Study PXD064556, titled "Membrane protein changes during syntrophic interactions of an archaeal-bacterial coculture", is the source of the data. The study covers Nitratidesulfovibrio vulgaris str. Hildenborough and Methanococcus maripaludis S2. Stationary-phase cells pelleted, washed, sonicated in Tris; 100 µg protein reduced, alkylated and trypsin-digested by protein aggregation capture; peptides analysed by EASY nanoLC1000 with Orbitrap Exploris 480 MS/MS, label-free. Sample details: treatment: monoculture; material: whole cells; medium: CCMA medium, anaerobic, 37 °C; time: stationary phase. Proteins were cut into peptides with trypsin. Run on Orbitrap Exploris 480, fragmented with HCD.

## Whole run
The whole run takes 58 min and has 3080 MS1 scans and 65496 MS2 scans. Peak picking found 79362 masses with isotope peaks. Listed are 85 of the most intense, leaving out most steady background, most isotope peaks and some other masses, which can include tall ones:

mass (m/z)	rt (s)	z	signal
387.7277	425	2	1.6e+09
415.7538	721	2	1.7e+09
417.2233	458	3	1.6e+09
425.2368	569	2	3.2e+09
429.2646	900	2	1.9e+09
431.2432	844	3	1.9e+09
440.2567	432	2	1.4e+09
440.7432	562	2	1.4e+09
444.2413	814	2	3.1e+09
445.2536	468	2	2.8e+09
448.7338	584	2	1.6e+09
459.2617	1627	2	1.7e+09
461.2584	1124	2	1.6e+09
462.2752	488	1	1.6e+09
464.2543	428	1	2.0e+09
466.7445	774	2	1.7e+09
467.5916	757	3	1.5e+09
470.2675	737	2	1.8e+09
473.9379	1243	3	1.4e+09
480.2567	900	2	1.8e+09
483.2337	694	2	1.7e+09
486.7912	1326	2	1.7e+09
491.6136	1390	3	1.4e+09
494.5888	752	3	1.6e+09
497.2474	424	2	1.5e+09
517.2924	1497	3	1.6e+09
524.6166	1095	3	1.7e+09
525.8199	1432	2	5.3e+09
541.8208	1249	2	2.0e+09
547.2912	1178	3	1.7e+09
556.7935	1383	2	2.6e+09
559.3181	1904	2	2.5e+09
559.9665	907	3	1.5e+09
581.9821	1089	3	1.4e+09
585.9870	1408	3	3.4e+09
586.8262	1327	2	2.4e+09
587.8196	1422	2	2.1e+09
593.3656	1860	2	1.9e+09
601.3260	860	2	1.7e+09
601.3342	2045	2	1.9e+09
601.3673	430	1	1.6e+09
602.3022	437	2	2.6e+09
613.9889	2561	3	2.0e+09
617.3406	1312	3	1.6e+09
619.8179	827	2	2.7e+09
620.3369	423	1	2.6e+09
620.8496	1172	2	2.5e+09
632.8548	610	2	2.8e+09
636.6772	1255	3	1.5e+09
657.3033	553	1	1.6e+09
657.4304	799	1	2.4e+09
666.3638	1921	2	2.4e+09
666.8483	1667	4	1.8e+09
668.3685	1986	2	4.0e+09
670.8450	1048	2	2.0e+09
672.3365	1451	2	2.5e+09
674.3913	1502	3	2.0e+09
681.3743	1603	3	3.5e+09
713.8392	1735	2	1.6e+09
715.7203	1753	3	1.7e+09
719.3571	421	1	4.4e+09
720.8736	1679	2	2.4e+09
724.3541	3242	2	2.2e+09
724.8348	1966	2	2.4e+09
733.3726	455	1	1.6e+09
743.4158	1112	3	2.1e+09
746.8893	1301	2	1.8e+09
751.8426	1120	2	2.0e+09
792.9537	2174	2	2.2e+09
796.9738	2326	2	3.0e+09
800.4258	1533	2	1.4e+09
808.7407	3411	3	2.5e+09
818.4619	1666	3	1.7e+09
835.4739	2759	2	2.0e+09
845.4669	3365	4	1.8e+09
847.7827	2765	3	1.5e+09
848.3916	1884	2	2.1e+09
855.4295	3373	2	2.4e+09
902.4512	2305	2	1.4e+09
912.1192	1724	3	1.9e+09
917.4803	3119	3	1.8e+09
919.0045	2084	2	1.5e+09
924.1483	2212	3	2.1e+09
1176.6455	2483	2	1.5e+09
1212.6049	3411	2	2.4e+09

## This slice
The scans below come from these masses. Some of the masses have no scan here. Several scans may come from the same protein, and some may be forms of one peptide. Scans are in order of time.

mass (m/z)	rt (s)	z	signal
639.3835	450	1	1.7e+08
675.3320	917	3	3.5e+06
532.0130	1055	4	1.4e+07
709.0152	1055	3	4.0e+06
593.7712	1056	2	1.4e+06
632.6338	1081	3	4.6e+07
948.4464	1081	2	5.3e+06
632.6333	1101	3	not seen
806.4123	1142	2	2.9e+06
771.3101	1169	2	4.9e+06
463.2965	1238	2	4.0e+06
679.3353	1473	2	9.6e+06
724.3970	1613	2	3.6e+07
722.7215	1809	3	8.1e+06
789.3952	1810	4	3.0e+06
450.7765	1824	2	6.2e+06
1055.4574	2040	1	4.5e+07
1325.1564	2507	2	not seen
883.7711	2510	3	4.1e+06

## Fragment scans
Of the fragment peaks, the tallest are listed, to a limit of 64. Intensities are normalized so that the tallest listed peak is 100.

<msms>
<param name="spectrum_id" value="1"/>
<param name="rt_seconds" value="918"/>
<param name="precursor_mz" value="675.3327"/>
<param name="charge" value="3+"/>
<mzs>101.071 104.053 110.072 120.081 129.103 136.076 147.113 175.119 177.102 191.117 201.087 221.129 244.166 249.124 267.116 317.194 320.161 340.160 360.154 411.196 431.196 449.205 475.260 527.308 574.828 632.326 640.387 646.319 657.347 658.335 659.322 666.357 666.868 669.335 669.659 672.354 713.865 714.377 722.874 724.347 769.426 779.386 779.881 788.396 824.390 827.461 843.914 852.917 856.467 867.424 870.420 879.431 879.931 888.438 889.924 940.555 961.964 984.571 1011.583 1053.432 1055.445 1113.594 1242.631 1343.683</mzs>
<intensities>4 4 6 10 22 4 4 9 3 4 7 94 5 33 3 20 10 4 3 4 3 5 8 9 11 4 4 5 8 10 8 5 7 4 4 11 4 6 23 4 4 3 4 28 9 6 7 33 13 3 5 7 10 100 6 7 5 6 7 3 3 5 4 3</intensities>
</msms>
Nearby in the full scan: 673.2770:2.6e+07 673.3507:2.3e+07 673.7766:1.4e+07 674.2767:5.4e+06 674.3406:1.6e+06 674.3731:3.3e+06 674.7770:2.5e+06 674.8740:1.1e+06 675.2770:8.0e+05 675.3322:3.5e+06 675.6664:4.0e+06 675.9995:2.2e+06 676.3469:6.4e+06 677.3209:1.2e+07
Putative peptide: TFAEMTTEEKSEISHRK
Posterior probability: 99%
Annotated peaks: immonium M 104.05, immonium H 110.07, immonium F 120.08, y1-H2O 129.10, y1 147.11, int. AE 201.09, a2 221.13, b2 249.12, b3 320.16, b4-H2O 431.20, b4 449.21, y4 527.31, y5 640.39, precursor-H2O+++ 669.34, precursor-NH3+++ 669.66, y11++ 672.35, y12-H2O++ 713.87, y12++ 722.87, y6 769.43, y13-H2O++ 779.39, y13-NH3++ 779.88, y13++ 788.40, y14-H2O++ 843.91, y14++ 852.92, y7 856.47, y15-H2O++ 879.43, y15-NH3++ 879.93, y15++ 888.44, y16++ 961.96, y8 984.57, y9 1113.59, y10 1242.63, y11 1343.68

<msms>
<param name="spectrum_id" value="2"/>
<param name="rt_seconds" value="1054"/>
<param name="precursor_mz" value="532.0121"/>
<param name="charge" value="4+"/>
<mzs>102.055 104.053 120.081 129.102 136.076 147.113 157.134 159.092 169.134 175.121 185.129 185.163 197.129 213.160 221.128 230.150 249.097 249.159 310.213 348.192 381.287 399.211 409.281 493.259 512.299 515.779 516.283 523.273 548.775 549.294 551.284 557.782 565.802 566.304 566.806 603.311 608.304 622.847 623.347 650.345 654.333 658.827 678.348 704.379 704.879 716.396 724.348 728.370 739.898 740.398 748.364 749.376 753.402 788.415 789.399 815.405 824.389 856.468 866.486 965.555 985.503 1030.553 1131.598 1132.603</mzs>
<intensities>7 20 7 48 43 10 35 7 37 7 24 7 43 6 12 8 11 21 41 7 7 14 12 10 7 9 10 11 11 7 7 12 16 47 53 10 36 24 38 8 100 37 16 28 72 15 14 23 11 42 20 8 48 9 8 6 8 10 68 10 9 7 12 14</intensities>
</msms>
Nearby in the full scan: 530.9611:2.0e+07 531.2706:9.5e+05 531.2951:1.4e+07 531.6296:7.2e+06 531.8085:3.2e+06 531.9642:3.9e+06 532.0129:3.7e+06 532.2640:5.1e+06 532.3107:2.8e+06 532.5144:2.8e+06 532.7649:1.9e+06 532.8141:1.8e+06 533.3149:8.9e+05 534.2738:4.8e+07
Putative peptide: TKTFAEMTTEEKSEISHR
Posterior probability: 99%
Annotated peaks: immonium E 102.06, immonium M 104.05, immonium F 120.08, y1 175.12, b2 230.15, y3 399.21, y8++ 493.26, y4 512.30, y9-H2O++ 548.78, y9++ 557.78, y10++ 608.30, y11++ 658.83, b6 678.35, y12++ 724.35, y6 728.37, y14++ 824.39, y7 856.47, y8 985.50

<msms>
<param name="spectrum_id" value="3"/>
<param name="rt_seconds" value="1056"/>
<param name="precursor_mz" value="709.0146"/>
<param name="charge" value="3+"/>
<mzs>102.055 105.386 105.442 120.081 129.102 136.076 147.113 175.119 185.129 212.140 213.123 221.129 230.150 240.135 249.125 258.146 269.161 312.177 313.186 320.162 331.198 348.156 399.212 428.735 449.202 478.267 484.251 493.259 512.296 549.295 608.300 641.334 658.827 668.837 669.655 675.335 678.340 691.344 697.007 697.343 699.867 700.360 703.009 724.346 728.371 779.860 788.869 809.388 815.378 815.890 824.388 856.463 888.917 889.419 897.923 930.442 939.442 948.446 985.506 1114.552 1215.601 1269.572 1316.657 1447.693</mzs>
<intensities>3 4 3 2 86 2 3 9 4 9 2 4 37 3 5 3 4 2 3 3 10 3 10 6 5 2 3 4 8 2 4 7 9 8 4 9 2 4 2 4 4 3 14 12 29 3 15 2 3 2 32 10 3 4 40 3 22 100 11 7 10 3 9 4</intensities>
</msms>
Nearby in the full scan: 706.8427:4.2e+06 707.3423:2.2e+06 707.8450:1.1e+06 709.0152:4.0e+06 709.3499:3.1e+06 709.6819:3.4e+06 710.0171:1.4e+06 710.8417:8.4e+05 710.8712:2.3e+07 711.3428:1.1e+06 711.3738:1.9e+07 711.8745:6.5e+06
The same neutral mass as scan 2, at another charge and at about the same time. Shared peaks include that scan's y6, y7, y8, y8++, y10++, y11++, y12++ and y14++.
Putative peptide: TKTFAEMTTEEKSEISHR
Posterior probability: 99%
Annotated peaks: immonium E 102.06, immonium F 120.08, y1 175.12, b2-H2O 212.14, b2-NH3 213.12, int. TF-CO 221.13, b2 230.15, int. EK-H2O 240.14, int. TF 249.13, int. EK 258.15, y2 312.18, b3-H2O 313.19, int. TFA 320.16, b3 331.20, int. FAE 348.16, y3 399.21, y7++ 428.74, int. TFAE 449.20, b4 478.27, y8-H2O++ 484.25, y8++ 493.26, y4 512.30, y10++ 608.30, y5 641.33, y11++ 658.83, y17+++ 675.34, precursor-H2O+++ 703.01, y12++ 724.35, y6 728.37, y13-H2O++ 779.86, y13++ 788.87, b7 809.39, y14-H2O++ 815.38, y14++ 824.39, y7 856.46, y15-H2O++ 888.92, y15-H2O++ isotope 889.42, y15++ 897.92, y16-H2O++ 939.44, y16++ 948.45, y8 985.51, y9 1114.55, y10 1215.60, b11 1269.57, y11 1316.66, y12 1447.69

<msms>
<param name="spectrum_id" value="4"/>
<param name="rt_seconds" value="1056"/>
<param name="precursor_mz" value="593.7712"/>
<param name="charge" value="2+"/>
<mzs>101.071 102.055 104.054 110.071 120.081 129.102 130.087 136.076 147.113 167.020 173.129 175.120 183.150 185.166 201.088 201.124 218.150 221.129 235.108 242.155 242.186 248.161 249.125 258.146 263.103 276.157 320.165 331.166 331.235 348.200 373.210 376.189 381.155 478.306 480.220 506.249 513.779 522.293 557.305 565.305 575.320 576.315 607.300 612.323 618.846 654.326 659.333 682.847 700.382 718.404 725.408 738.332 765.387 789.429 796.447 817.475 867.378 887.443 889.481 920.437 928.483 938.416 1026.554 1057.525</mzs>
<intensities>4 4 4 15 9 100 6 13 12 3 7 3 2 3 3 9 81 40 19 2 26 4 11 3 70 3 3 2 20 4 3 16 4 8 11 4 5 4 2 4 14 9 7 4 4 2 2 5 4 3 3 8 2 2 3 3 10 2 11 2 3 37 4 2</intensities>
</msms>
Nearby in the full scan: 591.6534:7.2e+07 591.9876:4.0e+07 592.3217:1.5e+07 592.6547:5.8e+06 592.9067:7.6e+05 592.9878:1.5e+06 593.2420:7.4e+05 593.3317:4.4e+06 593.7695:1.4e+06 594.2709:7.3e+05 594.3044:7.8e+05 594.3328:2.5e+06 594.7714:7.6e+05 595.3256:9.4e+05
Relative to scan 1, the neutral mass is about 837.45 Da lighter. Shared peaks include scan 1's b2, b3 and y1.
Putative peptide: TFAEMTTEEK
Posterior probability: 99%
Annotated peaks: immonium E 102.06, immonium M 104.05, immonium F 120.08, y1-H2O 129.10, y1-NH3 130.09, y1 147.11, a2 221.13, b2 249.13, y2-H2O 258.15, y2 276.16, b3 320.17, y4 506.25, y5 607.30, y6 738.33, y7 867.38, y8 938.42

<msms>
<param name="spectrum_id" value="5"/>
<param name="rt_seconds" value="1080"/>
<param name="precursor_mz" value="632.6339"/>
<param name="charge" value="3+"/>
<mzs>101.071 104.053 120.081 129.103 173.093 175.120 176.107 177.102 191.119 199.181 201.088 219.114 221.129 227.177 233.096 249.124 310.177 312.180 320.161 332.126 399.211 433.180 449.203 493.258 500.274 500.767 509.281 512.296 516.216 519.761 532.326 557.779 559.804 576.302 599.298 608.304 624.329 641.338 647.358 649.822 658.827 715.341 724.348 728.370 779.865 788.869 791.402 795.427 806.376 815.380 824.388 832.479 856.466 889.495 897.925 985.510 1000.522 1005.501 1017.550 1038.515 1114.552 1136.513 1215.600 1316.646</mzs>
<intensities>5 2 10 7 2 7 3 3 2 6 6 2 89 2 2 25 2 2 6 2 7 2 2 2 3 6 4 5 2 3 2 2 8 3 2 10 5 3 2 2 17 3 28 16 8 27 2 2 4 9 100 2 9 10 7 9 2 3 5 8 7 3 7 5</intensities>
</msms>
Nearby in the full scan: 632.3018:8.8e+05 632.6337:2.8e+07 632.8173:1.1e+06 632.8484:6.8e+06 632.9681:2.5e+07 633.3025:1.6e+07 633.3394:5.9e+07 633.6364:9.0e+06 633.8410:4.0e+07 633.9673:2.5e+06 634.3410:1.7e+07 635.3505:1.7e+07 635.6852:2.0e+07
Against scan 1, the neutral mass is about 128.10 Da lighter. The peaks in common include that scan's b2, b3 and b4. Moved by the same mass: that scan's y4 to 399.21 (y3 here), y5 to 512.30 (y4 here), y6 to 641.34 (y5 here), y7 to 728.37 (y6 here), y8 to 856.47 (y7 here).
Putative peptide: TFAEMTTEEKSEISHR
Posterior probability: 99%
Annotated peaks: immonium M 104.05, immonium F 120.08, int. AE-CO 173.09, y1 175.12, int. FA-CO 191.12, int. AE 201.09, int. FA 219.11, a2 221.13, int. MT 233.10, b2 249.12, y2 312.18, b3 320.16, int. AEM 332.13, y3 399.21, b4 449.20, y8++ 493.26, y4 512.30, y9++ 557.78, y10-H2O++ 599.30, y10++ 608.30, y5 641.34, y11-H2O++ 649.82, y11++ 658.83, y12-H2O++ 715.34, y12++ 724.35, y6 728.37, y13-H2O++ 779.87, y13++ 788.87, y14-H2O++ 815.38, y14++ 824.39, y7 856.47, y15++ 897.93, y8 985.51, y9 1114.55, y10 1215.60, y11 1316.65

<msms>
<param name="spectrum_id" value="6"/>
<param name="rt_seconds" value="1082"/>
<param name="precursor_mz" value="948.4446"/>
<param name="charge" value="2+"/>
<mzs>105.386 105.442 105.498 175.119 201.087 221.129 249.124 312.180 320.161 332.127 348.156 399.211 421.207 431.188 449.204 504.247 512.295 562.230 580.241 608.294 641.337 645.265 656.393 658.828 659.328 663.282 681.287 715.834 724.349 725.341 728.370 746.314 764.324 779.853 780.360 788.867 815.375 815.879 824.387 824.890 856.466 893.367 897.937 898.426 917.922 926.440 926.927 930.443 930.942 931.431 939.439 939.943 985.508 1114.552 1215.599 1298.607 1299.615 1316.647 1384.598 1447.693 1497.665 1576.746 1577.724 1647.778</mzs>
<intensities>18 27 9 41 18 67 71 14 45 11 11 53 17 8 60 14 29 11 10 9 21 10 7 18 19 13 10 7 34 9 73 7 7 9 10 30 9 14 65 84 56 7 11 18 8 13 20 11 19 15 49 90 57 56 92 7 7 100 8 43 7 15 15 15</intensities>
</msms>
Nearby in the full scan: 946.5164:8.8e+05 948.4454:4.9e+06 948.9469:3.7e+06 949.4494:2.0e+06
Same neutral mass as scan 5, at another charge and at about the same time. The peaks in common include scan 5's y8, y9, y10, y11, y11++, y12++, y13++ and y14++.
Putative peptide: TFAEMTTEEKSEISHR
Posterior probability: 99%
Annotated peaks: y1 175.12, int. AE 201.09, a2 221.13, b2 249.12, y2 312.18, b3 320.16, int. AEM 332.13, int. FAE 348.16, y3 399.21, a4 421.21, b4 449.20, y4 512.30, b5-H2O 562.23, b5 580.24, y5 641.34, y11++ 658.83, y11++ isotope 659.33, b6-H2O 663.28, b6 681.29, y12-NH3++ 715.83, y12++ 724.35, y6 728.37, b7-H2O 764.32, y13-NH3++ 780.36, y13++ 788.87, y14-H2O++ 815.38, y14-NH3++ 815.88, y14++ 824.39, y14++ isotope 824.89, y7 856.47, b8-H2O 893.37, precursor-H2O++ 939.44, precursor-H2O++ isotope 939.94, y8 985.51, y9 1114.55, y10 1215.60, y11-NH3 1299.62, y11 1316.65, b12 1384.60, y12 1447.69, y14 1647.78

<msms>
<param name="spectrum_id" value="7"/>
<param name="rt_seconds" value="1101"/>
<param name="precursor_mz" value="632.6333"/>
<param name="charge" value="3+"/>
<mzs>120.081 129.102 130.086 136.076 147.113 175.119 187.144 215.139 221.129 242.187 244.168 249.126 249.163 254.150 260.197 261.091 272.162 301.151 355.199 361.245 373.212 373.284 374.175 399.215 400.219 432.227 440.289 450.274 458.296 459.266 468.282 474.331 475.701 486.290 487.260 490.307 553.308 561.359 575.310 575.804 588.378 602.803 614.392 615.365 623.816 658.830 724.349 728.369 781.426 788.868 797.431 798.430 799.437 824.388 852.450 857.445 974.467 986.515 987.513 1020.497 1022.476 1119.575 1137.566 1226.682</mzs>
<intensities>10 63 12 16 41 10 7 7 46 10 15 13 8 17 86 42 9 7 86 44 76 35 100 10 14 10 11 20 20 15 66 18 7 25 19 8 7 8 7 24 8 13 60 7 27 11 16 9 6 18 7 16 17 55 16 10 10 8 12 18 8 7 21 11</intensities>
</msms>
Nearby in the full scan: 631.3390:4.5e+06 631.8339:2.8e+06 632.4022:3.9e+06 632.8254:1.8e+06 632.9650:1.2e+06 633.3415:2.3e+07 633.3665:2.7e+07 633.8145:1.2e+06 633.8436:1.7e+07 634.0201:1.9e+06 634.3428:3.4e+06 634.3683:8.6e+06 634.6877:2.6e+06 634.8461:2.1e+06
Same precursor as scan 5 and at about the same time. The peaks in common include that scan's b2, y1, y3, y6, y11++, y12++, y13++ and y14++.
Putative peptide: TFAEMTTEEKSEISHR
Posterior probability: 90%
Annotated peaks: immonium F 120.08, y1 175.12, a2 221.13, b2 249.13, y3 399.22, y11++ 658.83, y12++ 724.35, y6 728.37, y13++ 788.87, y14++ 824.39
Probable co-eluting peptide: KGDIAEVSGYVK, charge 2, m/z 633.34; its peaks: y1 147.11, b3 301.15, y8 852.45, b9 857.45, b10 1020.50, b11 1119.58

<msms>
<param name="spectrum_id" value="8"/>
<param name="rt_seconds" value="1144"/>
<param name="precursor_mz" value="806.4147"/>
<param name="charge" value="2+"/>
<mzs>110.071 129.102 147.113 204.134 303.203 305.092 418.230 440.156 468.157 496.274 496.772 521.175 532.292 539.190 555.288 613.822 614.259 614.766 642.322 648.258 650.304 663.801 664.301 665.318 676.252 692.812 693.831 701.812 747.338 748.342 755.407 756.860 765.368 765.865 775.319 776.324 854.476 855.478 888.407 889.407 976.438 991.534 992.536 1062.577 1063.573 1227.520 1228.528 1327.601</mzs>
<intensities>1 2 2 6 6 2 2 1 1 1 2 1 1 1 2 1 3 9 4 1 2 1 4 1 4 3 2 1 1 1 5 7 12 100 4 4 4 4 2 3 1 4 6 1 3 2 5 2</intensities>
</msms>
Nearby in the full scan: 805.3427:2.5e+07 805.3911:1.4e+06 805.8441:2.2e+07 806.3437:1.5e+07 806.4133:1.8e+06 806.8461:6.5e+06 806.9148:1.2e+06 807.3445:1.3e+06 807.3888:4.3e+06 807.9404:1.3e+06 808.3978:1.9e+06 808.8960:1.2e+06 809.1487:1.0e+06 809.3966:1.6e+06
Putative peptide: LLENETNRNAYFK
Posterior probability: 40%
Other possibilities: KRM[+15.9949]TTPFISDDGVK isolated at M+1 (prob. 10%)
The evidence is split between these peptides.
Annotated peaks for the leading candidate: y1-H2O 129.10, y1 147.11, y5 642.32

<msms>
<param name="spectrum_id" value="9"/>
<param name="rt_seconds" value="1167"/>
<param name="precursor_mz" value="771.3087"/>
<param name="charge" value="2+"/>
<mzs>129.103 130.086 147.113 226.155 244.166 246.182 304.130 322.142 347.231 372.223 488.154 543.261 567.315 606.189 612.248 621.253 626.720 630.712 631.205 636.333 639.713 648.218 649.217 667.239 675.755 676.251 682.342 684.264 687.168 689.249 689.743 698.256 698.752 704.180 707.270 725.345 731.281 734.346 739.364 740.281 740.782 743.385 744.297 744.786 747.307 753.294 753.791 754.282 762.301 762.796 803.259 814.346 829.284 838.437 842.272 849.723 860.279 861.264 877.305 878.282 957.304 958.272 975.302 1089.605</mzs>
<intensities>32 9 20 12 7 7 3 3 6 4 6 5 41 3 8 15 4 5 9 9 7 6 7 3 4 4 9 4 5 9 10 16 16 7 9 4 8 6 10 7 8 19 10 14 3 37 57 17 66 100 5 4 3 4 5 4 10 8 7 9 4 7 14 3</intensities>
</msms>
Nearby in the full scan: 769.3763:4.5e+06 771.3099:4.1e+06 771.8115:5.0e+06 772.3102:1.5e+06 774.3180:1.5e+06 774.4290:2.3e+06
Putative peptide: no peptide assigned

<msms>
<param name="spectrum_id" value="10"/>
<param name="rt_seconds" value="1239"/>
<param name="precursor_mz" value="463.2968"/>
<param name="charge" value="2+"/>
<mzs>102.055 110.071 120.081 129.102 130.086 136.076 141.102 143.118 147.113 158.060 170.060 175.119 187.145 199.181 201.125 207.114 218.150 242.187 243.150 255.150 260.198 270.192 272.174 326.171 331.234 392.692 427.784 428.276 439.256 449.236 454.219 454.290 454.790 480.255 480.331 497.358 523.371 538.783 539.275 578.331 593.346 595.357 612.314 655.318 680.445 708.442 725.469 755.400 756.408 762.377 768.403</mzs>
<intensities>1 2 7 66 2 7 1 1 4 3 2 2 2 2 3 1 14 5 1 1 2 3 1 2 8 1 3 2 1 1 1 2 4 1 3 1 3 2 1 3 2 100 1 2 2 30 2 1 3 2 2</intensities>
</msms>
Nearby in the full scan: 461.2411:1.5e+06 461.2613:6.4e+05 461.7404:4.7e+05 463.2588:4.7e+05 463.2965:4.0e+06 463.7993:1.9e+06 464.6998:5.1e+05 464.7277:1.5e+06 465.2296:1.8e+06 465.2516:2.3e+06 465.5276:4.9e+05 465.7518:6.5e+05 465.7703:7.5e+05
Putative peptide: LRPDLLAK
Posterior probability: 90%
Annotated peaks: y1-H2O 129.10, y1-NH3 130.09, y1 147.11, y2-NH3 201.13, y2 218.15, b2 270.19, int. PDL 326.17, y3 331.23, int. PDLL 439.26, precursor-H2O++ 454.29, b5-NH3 578.33, b5 595.36, a6 680.45, b6 708.44

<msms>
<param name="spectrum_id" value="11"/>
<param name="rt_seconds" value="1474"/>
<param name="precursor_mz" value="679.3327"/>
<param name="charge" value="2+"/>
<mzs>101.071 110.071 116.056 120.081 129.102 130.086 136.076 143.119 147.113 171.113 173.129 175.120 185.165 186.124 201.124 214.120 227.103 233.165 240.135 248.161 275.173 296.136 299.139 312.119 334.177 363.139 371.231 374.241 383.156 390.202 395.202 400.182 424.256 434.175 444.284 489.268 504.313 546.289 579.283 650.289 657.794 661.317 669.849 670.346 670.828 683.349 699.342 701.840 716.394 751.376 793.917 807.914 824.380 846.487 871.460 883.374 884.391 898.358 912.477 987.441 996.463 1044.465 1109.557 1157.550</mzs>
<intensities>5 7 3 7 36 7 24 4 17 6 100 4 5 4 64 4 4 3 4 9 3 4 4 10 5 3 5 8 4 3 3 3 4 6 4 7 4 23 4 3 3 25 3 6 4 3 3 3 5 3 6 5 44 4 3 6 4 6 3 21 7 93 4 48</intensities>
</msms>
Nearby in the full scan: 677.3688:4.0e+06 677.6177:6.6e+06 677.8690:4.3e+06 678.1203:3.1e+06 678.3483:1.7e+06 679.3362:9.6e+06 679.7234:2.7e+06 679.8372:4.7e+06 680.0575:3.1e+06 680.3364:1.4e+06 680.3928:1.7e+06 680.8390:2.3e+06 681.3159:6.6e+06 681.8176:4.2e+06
Putative peptide: TVIGYYDGDNIK
Posterior probability: 90%
Annotated peaks: y1-H2O 129.10, y1-NH3 130.09, immonium Y 136.08, int. IG-CO 143.12, y1 147.11, int. IG 171.11, a2 173.13, b2 201.12, int. IGY 334.18, b4 371.23, y3 374.24, int. GDNI 400.18, y4 489.27, y5 546.29, y10++ 579.28, y6 661.32, precursor-NH3++ 670.83, y7 824.38, y8 987.44, y9 1044.47, y10 1157.55

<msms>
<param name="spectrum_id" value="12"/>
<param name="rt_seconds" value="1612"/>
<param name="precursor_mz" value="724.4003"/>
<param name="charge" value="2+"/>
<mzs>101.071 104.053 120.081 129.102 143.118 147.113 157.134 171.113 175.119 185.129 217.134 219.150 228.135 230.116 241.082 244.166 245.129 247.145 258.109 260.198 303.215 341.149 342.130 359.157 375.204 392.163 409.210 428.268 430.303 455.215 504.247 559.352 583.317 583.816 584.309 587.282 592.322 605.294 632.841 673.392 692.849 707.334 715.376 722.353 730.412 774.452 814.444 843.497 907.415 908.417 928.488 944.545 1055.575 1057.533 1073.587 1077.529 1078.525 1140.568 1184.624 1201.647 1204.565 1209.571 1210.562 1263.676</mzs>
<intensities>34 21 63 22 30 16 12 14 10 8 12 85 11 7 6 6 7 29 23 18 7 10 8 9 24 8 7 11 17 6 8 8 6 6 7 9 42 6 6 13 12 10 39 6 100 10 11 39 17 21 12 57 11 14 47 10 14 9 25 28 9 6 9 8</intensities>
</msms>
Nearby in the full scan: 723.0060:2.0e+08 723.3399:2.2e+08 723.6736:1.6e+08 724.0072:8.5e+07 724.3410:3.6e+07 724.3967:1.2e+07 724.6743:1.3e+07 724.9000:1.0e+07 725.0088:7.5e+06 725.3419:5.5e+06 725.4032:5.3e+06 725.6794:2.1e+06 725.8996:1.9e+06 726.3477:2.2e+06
Putative peptide: FVQETIGNEGILK
Posterior probability: 80%
Other possibilities: FVQETLGNEGILK (prob. 20%)
These differ only by I and L, which have the same mass.
Annotated peaks for the leading candidate: immonium Q 101.07, immonium F 120.08, y1-H2O 129.10, int. IG-CO 143.12, y1 147.11, int. IG 171.11, a2 219.15, int. VQ 228.14, int. QE-CO 230.12, b2 247.15, int. QE 258.11, y2 260.20, int. QET-H2O 341.15, int. QET 359.16, b3 375.20, y4 430.30, b4 504.25, y5 559.35, b5-H2O 587.28, y11-H2O++ 592.32, b5 605.29, y6 673.39, y7 730.41, y8 843.50, y9 944.55, y10-H2O 1055.58, y10 1073.59, y11-NH3 1184.62, y11 1201.65

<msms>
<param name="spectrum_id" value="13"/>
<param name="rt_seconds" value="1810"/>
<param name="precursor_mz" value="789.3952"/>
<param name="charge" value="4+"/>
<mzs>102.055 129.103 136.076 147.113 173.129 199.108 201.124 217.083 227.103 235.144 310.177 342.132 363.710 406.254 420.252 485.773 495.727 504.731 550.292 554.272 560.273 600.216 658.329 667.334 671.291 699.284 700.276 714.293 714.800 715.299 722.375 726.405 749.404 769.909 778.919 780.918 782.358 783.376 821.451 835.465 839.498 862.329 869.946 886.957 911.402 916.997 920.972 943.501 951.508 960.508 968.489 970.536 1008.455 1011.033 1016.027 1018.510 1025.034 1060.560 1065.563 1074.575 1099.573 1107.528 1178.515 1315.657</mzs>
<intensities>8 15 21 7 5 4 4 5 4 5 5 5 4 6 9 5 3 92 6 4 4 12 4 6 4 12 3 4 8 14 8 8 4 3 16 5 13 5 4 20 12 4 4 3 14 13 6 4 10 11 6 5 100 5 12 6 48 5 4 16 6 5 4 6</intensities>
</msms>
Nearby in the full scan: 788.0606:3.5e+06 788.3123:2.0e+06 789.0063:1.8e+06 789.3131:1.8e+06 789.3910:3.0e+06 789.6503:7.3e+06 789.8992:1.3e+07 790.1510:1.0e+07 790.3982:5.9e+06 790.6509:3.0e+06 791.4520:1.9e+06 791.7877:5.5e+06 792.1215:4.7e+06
Putative peptide: no reliable match

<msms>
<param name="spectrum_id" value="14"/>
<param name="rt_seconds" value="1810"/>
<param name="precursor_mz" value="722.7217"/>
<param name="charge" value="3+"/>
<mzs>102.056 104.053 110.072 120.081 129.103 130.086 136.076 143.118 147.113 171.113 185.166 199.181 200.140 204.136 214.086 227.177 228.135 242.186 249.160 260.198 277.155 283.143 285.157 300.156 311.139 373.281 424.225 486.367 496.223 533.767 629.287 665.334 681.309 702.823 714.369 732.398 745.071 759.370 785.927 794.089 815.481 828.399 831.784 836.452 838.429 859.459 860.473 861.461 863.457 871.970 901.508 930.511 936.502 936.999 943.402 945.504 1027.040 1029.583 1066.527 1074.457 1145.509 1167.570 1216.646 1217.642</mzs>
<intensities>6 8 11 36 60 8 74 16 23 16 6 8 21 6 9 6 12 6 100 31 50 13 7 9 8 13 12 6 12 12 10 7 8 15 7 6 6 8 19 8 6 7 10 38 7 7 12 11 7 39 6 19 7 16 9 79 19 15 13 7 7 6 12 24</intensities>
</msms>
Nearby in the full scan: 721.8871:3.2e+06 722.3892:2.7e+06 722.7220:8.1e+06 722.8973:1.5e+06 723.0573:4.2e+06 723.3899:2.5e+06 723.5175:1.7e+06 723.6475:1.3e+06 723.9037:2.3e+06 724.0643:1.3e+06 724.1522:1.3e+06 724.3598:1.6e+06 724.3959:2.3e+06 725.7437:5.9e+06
Putative peptide: IYFATGNQNKVDEAEIILK
Posterior probability: 99%
Annotated peaks: immonium E 102.06, immonium F 120.08, y1-H2O 129.10, y1-NH3 130.09, immonium Y 136.08, y1 147.11, int. II-CO 199.18, int. II 227.18, y2-H2O 242.19, a2 249.16, y2 260.20, b2 277.16, int. YF-CO 283.14, int. YF 311.14, y3 373.28, b3 424.23, y4 486.37, y14++ 785.93, y15++ 836.45, y16-NH3++ 863.46, y16++ 871.97, y8 930.51, y17-H2O++ 936.50, y17-NH3++ 937.00, y17++ 945.50, y18++ 1027.04, y9 1029.58

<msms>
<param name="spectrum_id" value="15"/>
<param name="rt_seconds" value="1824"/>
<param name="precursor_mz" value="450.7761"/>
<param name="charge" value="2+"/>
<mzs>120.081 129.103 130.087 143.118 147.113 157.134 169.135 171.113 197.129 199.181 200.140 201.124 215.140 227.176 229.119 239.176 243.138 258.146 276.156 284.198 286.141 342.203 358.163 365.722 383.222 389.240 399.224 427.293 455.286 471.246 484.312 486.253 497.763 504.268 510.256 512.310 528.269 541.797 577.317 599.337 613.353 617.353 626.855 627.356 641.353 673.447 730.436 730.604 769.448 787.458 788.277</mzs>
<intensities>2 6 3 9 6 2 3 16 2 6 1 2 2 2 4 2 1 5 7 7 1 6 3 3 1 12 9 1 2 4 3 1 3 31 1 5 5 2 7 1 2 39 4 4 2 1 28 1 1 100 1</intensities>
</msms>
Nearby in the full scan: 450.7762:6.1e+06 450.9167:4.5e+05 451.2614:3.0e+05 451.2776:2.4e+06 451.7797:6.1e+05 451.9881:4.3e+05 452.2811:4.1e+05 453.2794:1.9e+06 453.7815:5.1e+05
Putative peptide: LGLIDLEK
Posterior probability: 99%
Annotated peaks: y1-H2O 129.10, y1-NH3 130.09, a2 143.12, y1 147.11, b2 171.11, int. LI-CO 199.18, int. ID-CO 201.12, int. LI 227.18, int. ID 229.12, y2-H2O 258.15, y2 276.16, b3 284.20, int. LID 342.20, int. DLE 358.16, y6++ 365.72, y3 389.24, int. GLID 399.22, int. LIDL 455.29, int. IDLE 471.25, a5 484.31, y4-H2O 486.25, y4 504.27, b5 512.31, y5-H2O 599.34, y5 617.35, y6 730.44, y7-H2O 769.45, y7 787.46

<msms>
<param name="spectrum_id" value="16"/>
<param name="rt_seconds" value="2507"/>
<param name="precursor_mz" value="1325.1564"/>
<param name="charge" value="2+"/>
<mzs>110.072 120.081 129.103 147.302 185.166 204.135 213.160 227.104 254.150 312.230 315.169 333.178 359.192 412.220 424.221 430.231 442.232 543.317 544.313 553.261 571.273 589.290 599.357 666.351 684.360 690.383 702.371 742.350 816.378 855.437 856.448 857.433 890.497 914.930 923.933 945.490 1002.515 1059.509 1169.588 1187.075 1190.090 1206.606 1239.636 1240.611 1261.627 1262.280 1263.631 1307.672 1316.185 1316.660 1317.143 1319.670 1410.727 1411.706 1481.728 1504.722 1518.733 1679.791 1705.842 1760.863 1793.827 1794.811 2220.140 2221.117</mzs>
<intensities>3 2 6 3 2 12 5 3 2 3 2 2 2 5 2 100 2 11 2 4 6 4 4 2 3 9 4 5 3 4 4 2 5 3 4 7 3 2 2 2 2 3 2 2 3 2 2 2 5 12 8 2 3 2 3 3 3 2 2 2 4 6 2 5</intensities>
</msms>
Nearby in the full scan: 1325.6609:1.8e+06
Putative peptide: GTISTEIKDGGFGFAYDSIFIPEGK
Posterior probability: 99%
Annotated peaks: immonium F 120.08, y1-H2O 129.10, y2 204.14, int. PE 227.10, b3-H2O 254.15, y3-H2O 315.17, y3 333.18, b4 359.19, y4-H2O 412.22, y4 430.23, b5-H2O 442.23, y5 543.32, b6-H2O 571.27, b6 589.29, b7-H2O 684.36, y6 690.38, b7 702.37, y8 890.50, b18-H2O++ 914.93, b18++ 923.93, b9 945.49, b10 1002.52, b12 1206.61, y11 1239.64, b13 1263.63, precursor-NH3++ 1316.66, b15 1481.73

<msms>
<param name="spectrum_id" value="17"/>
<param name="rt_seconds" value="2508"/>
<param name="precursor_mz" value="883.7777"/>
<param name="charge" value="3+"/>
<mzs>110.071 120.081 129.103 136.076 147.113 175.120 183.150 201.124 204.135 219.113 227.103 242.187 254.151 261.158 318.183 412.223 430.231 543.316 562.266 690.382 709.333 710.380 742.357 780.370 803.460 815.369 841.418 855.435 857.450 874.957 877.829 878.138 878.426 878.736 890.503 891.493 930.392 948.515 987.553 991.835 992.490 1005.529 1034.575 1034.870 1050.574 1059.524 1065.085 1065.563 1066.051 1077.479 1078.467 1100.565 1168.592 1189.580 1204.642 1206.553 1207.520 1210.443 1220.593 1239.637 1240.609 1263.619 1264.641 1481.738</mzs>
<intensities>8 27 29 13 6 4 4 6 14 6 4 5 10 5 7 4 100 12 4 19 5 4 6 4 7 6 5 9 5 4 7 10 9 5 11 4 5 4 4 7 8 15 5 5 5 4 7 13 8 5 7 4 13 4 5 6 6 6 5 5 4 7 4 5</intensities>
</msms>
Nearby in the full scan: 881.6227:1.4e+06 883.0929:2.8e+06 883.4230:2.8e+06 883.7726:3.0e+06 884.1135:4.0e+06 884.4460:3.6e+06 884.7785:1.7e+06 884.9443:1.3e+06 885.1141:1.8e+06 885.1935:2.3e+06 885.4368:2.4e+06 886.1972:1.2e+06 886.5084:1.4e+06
The same neutral mass as scan 16, in a different charge state and at about the same time. Shared peaks include scan 16's b13, b15, y2, y4, y5, y6, y8 and y11.
Putative peptide: GTISTEIKDGGFGFAYDSIFIPEGK
Posterior probability: 99%
Annotated peaks: immonium F 120.08, y1-H2O 129.10, immonium Y 136.08, y1 147.11, int. IS 201.12, y2 204.14, int. FA 219.11, int. PE 227.10, int. IK 242.19, b3-H2O 254.15, y4-H2O 412.22, y4 430.23, y5 543.32, y6 690.38, y7 803.46, y8 890.50, y9 1005.53, b11 1059.52, y10 1168.59, y22++ 1189.58, y11 1239.64, b13 1263.62, b15 1481.74

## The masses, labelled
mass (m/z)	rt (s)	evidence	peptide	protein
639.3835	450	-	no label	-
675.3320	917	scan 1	TFAEMTTEEKSEISHRK	dITP/XTP pyrophosphatase (Q6M0Q5)
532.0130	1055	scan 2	TKTFAEMTTEEKSEISHR	dITP/XTP pyrophosphatase (Q6M0Q5)
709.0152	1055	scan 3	TKTFAEMTTEEKSEISHR	dITP/XTP pyrophosphatase (Q6M0Q5)
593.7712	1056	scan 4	TFAEMTTEEK	dITP/XTP pyrophosphatase (Q6M0Q5)
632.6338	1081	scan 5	TFAEMTTEEKSEISHR	dITP/XTP pyrophosphatase (Q6M0Q5)
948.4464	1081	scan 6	TFAEMTTEEKSEISHR	dITP/XTP pyrophosphatase (Q6M0Q5)
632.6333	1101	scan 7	TFAEMTTEEKSEISHR	dITP/XTP pyrophosphatase (Q6M0Q5)
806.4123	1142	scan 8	LLENETNRNAYFK (only a guess)	dITP/XTP pyrophosphatase (Q6M0Q5), if the peptide is right
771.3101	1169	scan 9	no label	-
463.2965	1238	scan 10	LRPDLLAK	cbiM
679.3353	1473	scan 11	TVIGYYDGDNIK	dITP/XTP pyrophosphatase (Q6M0Q5)
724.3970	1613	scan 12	FVQETIGNEGILK (I or L uncertain)	dITP/XTP pyrophosphatase (Q6M0Q5)
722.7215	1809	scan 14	IYFATGNQNKVDEAEIILK	dITP/XTP pyrophosphatase (Q6M0Q5)
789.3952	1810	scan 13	no label	-
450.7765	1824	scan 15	LGLIDLEK	cbiM
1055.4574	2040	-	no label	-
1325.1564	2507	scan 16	GTISTEIKDGGFGFAYDSIFIPEGK	dITP/XTP pyrophosphatase (Q6M0Q5)
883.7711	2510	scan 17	GTISTEIKDGGFGFAYDSIFIPEGK	dITP/XTP pyrophosphatase (Q6M0Q5)

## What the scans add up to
- Scans 1, 2, 3, 4, 5, 6, 7, 11, 12, 14, 16 and 17: 8 peptides of dITP/XTP pyrophosphatase (MMP0214, Q6M0Q5). These scans cover residues 3-21, 82-94, 108-119 and 127-170 of its 183 residues. Scan 8 may belong here too.
- Scans 10 and 15: 2 peptides of Putative cobalt transport protein CbiM (cbiM, Q6LX71). These scans cover residues 204-219 of its 225 residues.